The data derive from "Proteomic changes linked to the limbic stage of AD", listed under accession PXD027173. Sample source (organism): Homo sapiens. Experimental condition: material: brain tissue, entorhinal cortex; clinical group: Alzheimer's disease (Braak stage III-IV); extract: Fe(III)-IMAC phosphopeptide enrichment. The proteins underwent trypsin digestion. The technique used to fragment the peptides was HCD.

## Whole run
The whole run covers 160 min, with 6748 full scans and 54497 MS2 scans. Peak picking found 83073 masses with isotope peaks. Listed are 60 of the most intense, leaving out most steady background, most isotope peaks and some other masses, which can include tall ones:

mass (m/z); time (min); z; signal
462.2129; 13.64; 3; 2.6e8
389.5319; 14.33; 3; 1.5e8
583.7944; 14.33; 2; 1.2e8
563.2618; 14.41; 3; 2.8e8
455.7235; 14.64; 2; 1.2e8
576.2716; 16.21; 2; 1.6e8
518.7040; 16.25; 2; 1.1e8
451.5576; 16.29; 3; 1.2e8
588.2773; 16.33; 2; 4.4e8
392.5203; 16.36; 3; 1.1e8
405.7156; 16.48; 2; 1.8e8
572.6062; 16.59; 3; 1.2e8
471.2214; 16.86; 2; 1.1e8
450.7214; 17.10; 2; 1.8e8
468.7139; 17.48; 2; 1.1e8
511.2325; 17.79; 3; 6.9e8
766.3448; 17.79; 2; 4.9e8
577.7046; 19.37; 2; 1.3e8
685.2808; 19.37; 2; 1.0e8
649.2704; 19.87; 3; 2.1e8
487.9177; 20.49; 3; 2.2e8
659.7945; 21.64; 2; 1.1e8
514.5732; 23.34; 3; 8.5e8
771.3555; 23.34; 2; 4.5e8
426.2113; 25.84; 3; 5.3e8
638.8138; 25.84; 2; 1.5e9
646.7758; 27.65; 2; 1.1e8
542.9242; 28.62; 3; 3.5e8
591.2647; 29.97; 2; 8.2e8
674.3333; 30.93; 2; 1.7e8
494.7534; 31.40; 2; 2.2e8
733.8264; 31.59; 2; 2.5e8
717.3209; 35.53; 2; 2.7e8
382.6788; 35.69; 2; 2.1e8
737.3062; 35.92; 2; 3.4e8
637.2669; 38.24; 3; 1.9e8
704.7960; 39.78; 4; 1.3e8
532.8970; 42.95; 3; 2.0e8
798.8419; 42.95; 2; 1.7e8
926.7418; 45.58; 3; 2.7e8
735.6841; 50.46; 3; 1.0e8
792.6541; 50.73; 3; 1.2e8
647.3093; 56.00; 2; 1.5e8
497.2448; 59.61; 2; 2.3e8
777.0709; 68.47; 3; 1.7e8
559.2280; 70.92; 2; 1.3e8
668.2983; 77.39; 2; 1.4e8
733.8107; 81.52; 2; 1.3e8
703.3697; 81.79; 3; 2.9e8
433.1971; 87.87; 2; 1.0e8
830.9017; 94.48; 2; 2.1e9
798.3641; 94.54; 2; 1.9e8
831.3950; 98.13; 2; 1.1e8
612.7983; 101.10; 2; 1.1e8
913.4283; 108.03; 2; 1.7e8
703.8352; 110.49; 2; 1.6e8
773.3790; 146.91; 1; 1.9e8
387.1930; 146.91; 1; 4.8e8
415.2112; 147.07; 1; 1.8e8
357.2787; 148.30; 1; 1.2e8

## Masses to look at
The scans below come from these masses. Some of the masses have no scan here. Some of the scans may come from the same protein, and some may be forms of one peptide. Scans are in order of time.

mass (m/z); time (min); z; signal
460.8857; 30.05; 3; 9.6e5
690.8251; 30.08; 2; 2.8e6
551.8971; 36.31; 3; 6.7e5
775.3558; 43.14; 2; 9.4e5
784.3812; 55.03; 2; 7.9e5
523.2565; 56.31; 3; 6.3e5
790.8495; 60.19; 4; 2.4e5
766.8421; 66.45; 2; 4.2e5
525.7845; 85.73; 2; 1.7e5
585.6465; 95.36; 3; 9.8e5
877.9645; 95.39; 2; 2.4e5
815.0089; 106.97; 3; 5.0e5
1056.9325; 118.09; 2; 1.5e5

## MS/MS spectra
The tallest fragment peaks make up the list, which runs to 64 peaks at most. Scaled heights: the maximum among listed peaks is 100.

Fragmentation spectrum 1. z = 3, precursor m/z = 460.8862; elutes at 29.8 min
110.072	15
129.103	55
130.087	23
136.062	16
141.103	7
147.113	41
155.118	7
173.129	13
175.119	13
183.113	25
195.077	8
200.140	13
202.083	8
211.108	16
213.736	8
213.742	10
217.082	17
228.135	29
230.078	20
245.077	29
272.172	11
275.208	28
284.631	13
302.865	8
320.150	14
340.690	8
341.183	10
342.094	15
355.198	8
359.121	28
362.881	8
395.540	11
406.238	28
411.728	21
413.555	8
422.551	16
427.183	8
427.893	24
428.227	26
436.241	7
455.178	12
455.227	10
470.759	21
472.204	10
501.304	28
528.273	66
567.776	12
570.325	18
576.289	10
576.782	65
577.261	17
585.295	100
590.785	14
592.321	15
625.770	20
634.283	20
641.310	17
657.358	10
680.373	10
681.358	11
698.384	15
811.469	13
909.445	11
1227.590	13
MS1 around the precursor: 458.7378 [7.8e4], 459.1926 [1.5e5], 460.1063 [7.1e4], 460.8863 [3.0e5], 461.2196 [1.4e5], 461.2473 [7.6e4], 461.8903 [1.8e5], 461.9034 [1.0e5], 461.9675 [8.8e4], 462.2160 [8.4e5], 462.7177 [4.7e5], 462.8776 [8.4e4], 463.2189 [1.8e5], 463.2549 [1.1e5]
Sequence: LNDELQS[Phospho]PEKK
Reliability: near certain, 99%
Peak labels: y1-H2O 129.10, y1-NH3 130.09, y1 147.11, a2 200.14, internal ND-CO 202.08, b2-NH3 211.11, internal DE-CO 217.08, b2 228.14, internal ND 230.08, internal DE 245.08, y2 275.21, internal PEK 355.20, internal NDE 359.12, y7-H3PO4++ 406.24, precursor-H3PO4+++ 428.23, b4-NH3 455.18, y7++ 455.23, y8-H3PO4++ 470.76, b4 472.20, y4 501.30, y9-H3PO4++ 528.27, y5-H3PO4 570.33, y9++ 577.26, b5 585.30, y10-NH3++ 625.77, y10++ 634.28, y6-H3PO4 698.38, y7-H3PO4 811.47, y7 909.45

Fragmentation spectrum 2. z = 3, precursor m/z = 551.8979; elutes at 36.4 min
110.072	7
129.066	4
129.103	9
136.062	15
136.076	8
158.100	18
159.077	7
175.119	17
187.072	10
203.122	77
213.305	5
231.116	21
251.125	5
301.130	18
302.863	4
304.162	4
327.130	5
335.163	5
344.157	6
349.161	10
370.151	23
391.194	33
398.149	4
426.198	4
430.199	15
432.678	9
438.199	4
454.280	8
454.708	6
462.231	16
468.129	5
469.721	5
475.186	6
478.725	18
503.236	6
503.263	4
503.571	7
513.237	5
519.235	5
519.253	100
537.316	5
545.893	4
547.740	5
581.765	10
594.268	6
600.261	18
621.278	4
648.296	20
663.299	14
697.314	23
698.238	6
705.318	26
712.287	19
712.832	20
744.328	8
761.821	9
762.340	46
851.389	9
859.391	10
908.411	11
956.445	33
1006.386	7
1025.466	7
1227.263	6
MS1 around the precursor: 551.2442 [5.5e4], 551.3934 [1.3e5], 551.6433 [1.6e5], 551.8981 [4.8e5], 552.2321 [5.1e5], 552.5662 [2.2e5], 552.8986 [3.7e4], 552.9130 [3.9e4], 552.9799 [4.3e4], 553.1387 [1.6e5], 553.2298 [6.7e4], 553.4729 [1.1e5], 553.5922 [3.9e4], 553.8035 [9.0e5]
Sequence: MVYHS[Phospho]PPGGEGASER
Reliability: near certain, 99%
Peak labels: immonium H 110.07, internal GA 129.07, immonium Y 136.08, internal AS 159.08, y1 175.12, internal GE 187.07, a2 203.12, b2 231.12, y5-H2O++ 251.13, internal YH 301.13, y2 304.16, y7-H2O++ 344.16, b6-H3PO4++ 349.16, y3 391.19, b6++ 398.15, b8-H3PO4++ 426.20, y9++ 430.20, internal PPGGE 438.20, b9-H3PO4++ 454.71, y4 462.23, internal YHS[Phospho] 468.13, y10-H2O++ 469.72, b8++ 475.19, y10++ 478.73, precursor-H3PO4+++ 519.24, y5 519.25, precursor-H2O+++ 545.89, b11-H3PO4++ 547.74, y12-H3PO4++ 581.77, b5-H3PO4 600.26, y6 648.30, y13-H3PO4++ 663.30, b6-H3PO4 697.31, b5 698.24, y7 705.32, y13++ 712.29, y14-H3PO4++ 712.83, y8-H2O 744.33, y14++ 761.82, y8 762.34, b8-H3PO4 851.39, y9 859.39, b9-H3PO4 908.41, y10 956.45, b9 1006.39, y11-H3PO4 1025.47

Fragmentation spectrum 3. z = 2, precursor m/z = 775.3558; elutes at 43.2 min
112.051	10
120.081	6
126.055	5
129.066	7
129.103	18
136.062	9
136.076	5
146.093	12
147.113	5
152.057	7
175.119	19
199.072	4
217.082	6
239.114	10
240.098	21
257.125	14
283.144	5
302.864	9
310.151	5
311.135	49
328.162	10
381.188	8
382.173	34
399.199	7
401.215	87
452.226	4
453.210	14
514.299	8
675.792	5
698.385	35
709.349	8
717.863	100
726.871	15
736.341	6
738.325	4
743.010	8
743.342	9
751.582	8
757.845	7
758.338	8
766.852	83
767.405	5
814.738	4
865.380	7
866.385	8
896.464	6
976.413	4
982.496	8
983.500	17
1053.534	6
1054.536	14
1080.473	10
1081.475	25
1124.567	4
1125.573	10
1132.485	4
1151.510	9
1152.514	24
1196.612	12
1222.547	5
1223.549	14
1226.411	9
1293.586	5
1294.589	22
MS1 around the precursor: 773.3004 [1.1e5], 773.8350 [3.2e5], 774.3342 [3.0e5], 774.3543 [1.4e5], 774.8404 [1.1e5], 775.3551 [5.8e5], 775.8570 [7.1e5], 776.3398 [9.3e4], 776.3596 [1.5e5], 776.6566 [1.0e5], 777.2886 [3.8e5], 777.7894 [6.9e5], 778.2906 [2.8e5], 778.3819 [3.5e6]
Sequence: QQAAASQS[Phospho]PSLPER
Reliability: near certain, 99%
Peak labels: y1 175.12, b2-H2O 239.11, b2-NH3 240.10, b2 257.13, b3-H2O 310.15, b3-NH3 311.14, b3 328.16, b4-H2O 381.19, b4-NH3 382.17, b4 399.20, y3 401.22, b5-H2O 452.23, b5-NH3 453.21, y4 514.30, y6 698.39, y7-H3PO4 767.41, y7 865.38, y8-NH3 976.41, y9-H3PO4 982.50, y10-H3PO4 1053.53, y9 1080.47, y11-H3PO4 1124.57, y10 1151.51, y11 1222.55, y12 1293.59

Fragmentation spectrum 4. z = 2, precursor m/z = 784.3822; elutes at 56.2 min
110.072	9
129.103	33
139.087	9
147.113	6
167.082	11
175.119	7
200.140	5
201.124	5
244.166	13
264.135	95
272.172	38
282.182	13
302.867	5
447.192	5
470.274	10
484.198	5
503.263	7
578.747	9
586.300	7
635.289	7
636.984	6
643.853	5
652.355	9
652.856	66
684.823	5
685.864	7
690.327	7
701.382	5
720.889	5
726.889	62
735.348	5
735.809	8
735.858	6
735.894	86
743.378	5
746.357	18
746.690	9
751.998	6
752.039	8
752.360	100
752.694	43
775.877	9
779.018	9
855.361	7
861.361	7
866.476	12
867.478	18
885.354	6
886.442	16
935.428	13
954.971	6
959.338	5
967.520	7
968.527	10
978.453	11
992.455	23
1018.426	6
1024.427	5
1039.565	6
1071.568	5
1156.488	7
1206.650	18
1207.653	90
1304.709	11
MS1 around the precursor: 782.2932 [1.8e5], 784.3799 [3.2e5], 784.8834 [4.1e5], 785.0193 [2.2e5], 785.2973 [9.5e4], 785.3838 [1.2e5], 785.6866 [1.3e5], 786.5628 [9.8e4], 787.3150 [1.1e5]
Sequence: VTVLHYS[Phospho]GNVSSPK
Reliability: toss-up, 55%
Competing matches: VTVLHYSGNVSS[Phospho]PK (long shot, 20%); VTVLHYSGNVS[Phospho]SPK (long shot, 10%)
The doubt is over which residue is modified.
Peak labels for the leading candidate: immonium H 110.07, y1-H2O 129.10, y1 147.11, b2 201.12, y2 244.17, b3-H2O 282.18, y13-H3PO4++ 685.86, y8 855.36, y9 1018.43

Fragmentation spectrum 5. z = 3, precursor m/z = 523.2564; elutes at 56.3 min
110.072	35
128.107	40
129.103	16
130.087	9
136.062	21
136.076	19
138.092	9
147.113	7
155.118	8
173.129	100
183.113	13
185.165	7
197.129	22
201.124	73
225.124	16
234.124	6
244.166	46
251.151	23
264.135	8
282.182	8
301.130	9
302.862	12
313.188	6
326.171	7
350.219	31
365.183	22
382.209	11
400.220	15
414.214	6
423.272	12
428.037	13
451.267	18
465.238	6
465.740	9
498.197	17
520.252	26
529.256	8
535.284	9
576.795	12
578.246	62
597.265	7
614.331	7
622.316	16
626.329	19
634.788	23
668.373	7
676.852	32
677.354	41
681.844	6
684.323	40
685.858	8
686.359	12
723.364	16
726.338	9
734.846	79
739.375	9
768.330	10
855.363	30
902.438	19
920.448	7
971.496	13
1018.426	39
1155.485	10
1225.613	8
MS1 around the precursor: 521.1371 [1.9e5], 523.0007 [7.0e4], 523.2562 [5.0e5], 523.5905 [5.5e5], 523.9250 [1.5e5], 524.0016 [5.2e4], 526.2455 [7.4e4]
Sequence: VTVLHYSGNVSS[Phospho]PK
Reliability: very likely, 95%
Competing matches: VTVLHYSGNVS[Phospho]SPK (long shot, 5%)
The doubt is over which residue is modified.
Peak labels for the leading candidate: immonium H 110.07, y1-H2O 129.10, y1-NH3 130.09, immonium Y 136.08, y1 147.11, a2 173.13, b2-H2O 183.11, b2 201.12, y2 244.17, internal LH 251.15, b3-H2O 282.18, internal HY 301.13, y3-H3PO4 313.19, internal VLH 350.22, y4-H3PO4 400.22, internal LHY 414.21, internal TVLH 451.27, y4 498.20, y10-H3PO4++ 529.26, y10++ 578.25, y5 597.27, y11++ 634.79, y12++ 684.32, y13-H3PO4++ 685.86, y13-H3PO4++ M+1 686.36, y13-NH3++ 726.34, y13++ 734.85, y7 768.33, y8 855.36, y9-H3PO4 920.45, b9 971.50, y9 1018.43, y10 1155.49

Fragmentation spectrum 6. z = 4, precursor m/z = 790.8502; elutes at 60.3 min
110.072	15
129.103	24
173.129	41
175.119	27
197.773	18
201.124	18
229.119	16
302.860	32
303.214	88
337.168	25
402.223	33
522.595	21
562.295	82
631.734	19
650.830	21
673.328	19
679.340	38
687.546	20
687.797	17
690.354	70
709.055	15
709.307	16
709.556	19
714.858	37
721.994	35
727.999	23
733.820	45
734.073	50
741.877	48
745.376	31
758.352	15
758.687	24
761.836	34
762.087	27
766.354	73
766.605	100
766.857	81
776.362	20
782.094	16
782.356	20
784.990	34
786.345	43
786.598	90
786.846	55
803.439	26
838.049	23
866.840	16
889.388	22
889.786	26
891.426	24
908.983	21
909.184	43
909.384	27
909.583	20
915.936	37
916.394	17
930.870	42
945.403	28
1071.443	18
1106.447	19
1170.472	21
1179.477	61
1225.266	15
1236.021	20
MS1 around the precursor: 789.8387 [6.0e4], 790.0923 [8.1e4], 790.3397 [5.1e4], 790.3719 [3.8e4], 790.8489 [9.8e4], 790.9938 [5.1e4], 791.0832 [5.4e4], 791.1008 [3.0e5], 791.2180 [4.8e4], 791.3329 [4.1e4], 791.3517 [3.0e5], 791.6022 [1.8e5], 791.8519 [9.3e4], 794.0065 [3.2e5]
Sequence: LDVS[Phospho]HSDTEESVTDHAGPPSSELQGSDKR
Reliability: long shot, 30%
Competing matches: LDVSHS[Phospho]DTEESVTDHAGPPSSELQGSDKR (long shot, 30%); LDVSHSDT[Phospho]EESVTDHAGPPSSELQGSDKR (long shot, 15%); LDVSHSDTEES[Phospho]VTDHAGPPSSELQGSDKR (long shot, 15%)
The doubt is over which residue is modified.
Peak labels for the leading candidate: immonium H 110.07, y1 175.12, a2 201.12, b2 229.12, y2 303.21, y6-NH3++ 337.17, y7++ 402.22, y15+++ 522.60, y5 562.30, b11-H2O++ 631.73, y12++ 650.83, y6-NH3 673.33, y13++ 679.34, y6 690.35, y26++++ 709.06, y26++++ M+1 709.31, y26++++ M+2 709.56, y14++ 714.86, y27++++ 733.82, y27++++ M+1 734.07, precursor-H3PO4++++ 766.35, precursor-H3PO4++++ M+1 766.61, precursor-H3PO4++++ M+2 766.86, y22+++ 776.36, precursor-H2O++++ 786.35, precursor-NH3++++ 786.60, precursor-NH3++++ M+1 786.85, y7 803.44, b15++ 866.84, y17++ 891.43, b17++ 930.87, b20++ 1071.44, b22-H2O++ 1170.47, b22++ 1179.48, b23++ 1236.02

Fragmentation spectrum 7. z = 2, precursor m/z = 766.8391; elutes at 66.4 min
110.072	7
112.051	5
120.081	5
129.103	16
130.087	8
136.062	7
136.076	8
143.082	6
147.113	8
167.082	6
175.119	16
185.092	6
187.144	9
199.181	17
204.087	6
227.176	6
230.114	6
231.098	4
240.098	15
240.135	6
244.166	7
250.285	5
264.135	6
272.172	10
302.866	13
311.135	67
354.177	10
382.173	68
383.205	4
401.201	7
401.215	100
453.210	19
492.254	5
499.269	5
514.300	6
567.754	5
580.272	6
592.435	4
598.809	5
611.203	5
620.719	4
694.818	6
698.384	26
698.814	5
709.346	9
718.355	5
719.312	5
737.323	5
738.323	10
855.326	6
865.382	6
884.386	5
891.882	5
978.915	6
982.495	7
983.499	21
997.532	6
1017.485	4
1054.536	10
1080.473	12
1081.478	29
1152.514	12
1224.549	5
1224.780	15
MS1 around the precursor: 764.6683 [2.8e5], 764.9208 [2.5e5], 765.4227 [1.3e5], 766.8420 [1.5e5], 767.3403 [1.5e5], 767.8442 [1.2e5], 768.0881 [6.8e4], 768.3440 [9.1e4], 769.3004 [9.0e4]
Relative to scan 3, this peptide measures about 17.03 Da lighter. Shared peaks include scan 3's y1, y3, y4, y6, y7 and y9. Moved by the same mass: scan 3's b2 to 240.10, b3 to 311.14, b4 to 382.17.
Sequence: [Gln->pyro-Glu]-QQAAASQS[Phospho]PSLPER
Reliability: near certain, 98%
Peak labels: internal AA 143.08, internal PS-H2O 167.08, y1 175.12, internal PS 185.09, internal AAS 230.11, b2 240.10, b3 311.14, a4 354.18, b4 382.17, y3-H2O 383.21, y3 401.22, b5 453.21, y4 514.30, y6 698.38, b8-H3PO4 737.32, y7 865.38, y9-H3PO4 982.50, y9 1080.47

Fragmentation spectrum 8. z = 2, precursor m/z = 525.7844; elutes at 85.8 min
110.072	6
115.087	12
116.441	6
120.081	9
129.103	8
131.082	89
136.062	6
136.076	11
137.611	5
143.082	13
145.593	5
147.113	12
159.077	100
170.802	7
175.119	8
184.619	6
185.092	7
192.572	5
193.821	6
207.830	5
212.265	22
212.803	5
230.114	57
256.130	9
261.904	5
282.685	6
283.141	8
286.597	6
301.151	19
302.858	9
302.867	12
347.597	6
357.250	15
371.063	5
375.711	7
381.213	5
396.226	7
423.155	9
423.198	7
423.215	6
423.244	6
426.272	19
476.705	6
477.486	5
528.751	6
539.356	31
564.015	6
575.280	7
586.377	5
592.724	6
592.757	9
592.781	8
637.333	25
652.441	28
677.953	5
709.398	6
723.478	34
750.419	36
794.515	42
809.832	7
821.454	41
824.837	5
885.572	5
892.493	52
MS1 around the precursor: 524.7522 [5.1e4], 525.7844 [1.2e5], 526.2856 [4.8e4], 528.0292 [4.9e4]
Sequence: SAAALLS[Phospho]PIK
Reliability: near certain, 99%
Peak labels: internal AA-CO 115.09, y1-H2O 129.10, a2 131.08, internal AA 143.08, y1 147.11, b2 159.08, b3 230.11, b4-H2O 283.14, b4 301.15, y3 357.25, y6++ 375.71, b5-H2O 396.23, y4-H3PO4 426.27, y5-H3PO4 539.36, y5 637.33, y6-H3PO4 652.44, y7-H3PO4 723.48, y6 750.42, y8-H3PO4 794.52, y7 821.45, y8 892.49

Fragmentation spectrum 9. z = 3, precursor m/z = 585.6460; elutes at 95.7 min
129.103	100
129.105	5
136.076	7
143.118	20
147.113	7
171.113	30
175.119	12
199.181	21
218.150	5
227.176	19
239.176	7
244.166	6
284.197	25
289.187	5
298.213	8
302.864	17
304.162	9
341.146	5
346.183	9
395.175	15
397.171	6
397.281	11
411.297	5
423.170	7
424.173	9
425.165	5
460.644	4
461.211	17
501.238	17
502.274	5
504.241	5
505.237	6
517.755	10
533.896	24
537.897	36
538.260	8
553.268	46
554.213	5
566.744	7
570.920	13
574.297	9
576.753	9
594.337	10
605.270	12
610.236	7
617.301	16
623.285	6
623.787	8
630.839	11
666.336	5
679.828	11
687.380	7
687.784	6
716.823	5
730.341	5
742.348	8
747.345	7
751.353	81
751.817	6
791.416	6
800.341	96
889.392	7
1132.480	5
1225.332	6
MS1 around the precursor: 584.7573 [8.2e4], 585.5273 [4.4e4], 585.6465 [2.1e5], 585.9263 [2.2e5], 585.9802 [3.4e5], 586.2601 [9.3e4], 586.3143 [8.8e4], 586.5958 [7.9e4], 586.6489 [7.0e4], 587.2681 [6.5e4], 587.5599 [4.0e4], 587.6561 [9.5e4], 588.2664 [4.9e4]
Sequence: VALLLLDQGAS[Phospho]PHAAAK
Reliability: near certain, 99%
Peak labels: y1-H2O 129.10, a2 143.12, y1 147.11, b2 171.11, y2 218.15, b3 284.20, y3 289.19, internal ALL 298.21, b4 397.28, internal ALLL 411.30, y11-H3PO4++ 517.76, y11++ 566.74, y12-H3PO4++ 574.30, y6 594.34, y12++ 623.29, y12++ M+1 623.79, y13-H3PO4++ 630.84, y13++ 679.83, y14-H3PO4++ 687.38, y9-H3PO4 791.42, y9 889.39, y11 1132.48

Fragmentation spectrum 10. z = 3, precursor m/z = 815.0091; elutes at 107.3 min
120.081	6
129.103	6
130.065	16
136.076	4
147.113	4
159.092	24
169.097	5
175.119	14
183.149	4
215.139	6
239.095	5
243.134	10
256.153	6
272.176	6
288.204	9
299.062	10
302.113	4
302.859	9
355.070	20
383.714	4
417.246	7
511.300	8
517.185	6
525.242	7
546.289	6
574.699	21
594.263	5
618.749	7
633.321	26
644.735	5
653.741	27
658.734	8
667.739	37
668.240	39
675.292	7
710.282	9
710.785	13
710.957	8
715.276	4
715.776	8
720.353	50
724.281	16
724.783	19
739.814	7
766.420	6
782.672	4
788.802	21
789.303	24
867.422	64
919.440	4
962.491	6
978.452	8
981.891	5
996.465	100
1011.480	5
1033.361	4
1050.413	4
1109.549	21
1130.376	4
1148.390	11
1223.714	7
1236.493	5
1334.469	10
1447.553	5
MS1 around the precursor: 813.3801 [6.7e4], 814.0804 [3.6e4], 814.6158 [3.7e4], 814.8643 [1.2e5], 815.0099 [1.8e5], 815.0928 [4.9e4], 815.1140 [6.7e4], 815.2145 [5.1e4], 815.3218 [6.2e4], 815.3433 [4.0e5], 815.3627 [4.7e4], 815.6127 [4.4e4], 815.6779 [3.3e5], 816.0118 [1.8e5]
Sequence: SDKGHS[Phospho]PEDDWIEFSSEEIR
Reliability: near certain, 99%
Peak labels: immonium F 120.08, immonium W 159.09, y1 175.12, internal IE-CO 215.14, internal IE 243.13, y2 288.20, internal DW 302.11, y3 417.25, b9++ 517.19, b5 525.24, y4 546.29, b10++ 574.70, b6-H3PO4 594.26, b11-H3PO4++ 618.75, y5 633.32, b11-H2O++ 658.73, b11++ 667.74, b11++ M+1 668.24, b12-H3PO4++ 675.29, b12-H2O++ 715.28, y6 720.35, b12++ 724.28, b12++ M+1 724.78, b13-H3PO4++ 739.81, b13++ 788.80, b13++ M+1 789.30, y7 867.42, y8-H2O 978.45, y8 996.47, b9 1033.36, b10-H3PO4 1050.41, y9 1109.55, b10-H2O 1130.38, b10 1148.39, b11-H3PO4 1236.49, b11 1334.47, b12 1447.55

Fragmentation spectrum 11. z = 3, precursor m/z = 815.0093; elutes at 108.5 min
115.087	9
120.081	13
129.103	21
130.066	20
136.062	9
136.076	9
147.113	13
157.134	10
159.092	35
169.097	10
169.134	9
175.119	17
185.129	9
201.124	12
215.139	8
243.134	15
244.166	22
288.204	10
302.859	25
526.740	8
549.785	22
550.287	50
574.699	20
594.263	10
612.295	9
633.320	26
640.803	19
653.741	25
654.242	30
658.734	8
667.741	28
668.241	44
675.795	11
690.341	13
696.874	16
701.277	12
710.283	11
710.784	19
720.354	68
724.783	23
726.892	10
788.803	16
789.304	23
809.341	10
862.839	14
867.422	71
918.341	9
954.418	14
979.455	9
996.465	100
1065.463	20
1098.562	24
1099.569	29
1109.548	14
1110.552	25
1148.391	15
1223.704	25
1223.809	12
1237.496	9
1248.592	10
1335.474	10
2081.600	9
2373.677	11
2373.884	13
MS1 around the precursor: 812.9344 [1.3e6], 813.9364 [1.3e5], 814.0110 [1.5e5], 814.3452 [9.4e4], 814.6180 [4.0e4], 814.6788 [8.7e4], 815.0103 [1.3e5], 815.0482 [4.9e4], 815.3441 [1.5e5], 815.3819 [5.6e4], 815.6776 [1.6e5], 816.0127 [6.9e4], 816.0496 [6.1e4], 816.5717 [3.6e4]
The same precursor as scan 10. The peaks in common include scan 10's b13++, y1, y2, y5, y6, y7, y8 and y9.
Sequence: SDKGHS[Phospho]PEDDWIEFSSEEIR
Reliability: likely, 75%
Competing matches: S[Phospho]DKGHSPEDDWIEFSSEEIR (long shot, 20%)
The doubt is over which residue is modified.
Peak labels for the leading candidate: immonium F 120.08, immonium W 159.09, y1 175.12, internal IE-CO 215.14, internal IE 243.13, y2 288.20, b10++ 574.70, b6-H3PO4 594.26, y5 633.32, b11-H2O++ 658.73, b11++ 667.74, b11++ M+1 668.24, y6 720.35, b13++ 788.80, b13++ M+1 789.30, precursor-NH3+++ 809.34, y7 867.42, b8 918.34, y8 996.47, y9 1109.55, b10 1148.39

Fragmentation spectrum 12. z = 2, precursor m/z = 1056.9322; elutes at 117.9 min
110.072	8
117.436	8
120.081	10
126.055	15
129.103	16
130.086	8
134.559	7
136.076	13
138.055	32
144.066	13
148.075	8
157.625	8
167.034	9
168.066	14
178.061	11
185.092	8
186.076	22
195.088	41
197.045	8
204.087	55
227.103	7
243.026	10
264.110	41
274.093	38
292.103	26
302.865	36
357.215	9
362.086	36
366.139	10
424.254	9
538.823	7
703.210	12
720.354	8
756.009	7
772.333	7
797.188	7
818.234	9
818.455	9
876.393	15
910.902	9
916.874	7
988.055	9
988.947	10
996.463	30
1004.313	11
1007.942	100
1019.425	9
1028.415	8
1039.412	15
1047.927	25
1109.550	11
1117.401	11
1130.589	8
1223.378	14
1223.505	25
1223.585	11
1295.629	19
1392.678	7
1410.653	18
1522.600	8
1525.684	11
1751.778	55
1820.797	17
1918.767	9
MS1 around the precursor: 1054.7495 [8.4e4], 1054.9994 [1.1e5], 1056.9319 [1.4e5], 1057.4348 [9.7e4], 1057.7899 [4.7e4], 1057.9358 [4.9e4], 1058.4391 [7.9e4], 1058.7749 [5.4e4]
Relative to scan 10, this peptide measures about 330.16 Da lighter. Shared peaks include that scan's y6, y8 and y9. Moved by the same mass: that scan's b5 to 195.09 (b2 here), b9 to 703.21 (b6 here), b10 to 818.23 (b7 here), b11 to 1004.31 (b8 here), b12 to 1117.40 (b9 here).
Sequence: GHS[Phospho]PEDDWIEFSSEEIR
Reliability: near certain, 99%
Peak labels: immonium H 110.07, immonium F 120.08, b2 195.09, internal PE 227.10, b3-H3PO4 264.11, b3 362.09, b6 703.21, y6 720.35, b7 818.23, y14++ 876.39, y15-H3PO4++ 910.90, y8 996.46, b8 1004.31, precursor-H3PO4++ 1007.94, b9-H3PO4 1019.43, y16++ 1028.42, precursor-H2O++ 1047.93, y9 1109.55, b9 1117.40, y10 1295.63, y11 1410.65, y12 1525.68, y14 1751.78, y15-H3PO4 1820.80, y15 1918.77

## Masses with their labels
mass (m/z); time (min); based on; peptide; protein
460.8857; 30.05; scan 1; LNDELQS[Phospho]PEKK; ANK3
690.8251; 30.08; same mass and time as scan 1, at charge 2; LNDELQS[Phospho]PEKK; ANK3
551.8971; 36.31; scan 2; MVYHS[Phospho]PPGGEGASER; ANK3
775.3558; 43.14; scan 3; QQAAASQS[Phospho]PSLPER; ANK3
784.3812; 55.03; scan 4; VTVLHYS[Phospho]GNVSSPK (site uncertain); ANK3
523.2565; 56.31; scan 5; VTVLHYSGNVSS[Phospho]PK (site uncertain); ANK3
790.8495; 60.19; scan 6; LDVS[Phospho]HSDTEESVTDHAGPPSSELQGSDKR (site uncertain); ANK3
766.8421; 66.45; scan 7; [Gln->pyro-Glu]-QQAAASQS[Phospho]PSLPER; ANK3
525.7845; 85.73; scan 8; SAAALLS[Phospho]PIK; ANK3
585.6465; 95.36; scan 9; VALLLLDQGAS[Phospho]PHAAAK; ANK3
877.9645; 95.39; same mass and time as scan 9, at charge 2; VALLLLDQGAS[Phospho]PHAAAK; ANK3
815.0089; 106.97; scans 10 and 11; SDKGHS[Phospho]PEDDWIEFSSEEIR; ANK3
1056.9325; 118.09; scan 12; GHS[Phospho]PEDDWIEFSSEEIR; ANK3

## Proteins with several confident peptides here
- Scans 1, 2, 3, 4, 5, 6, 7, 8, 9, 10, 11 and 12: 9 peptides of Ankyrin-3 (ANK3, Q12955). These scans cover residues 613-629, 1848-1857, 1979-1998, 2002-2015, 2252-2266, 2473-2501, 2539-2552 and 2602-2612 of its 4377 residues.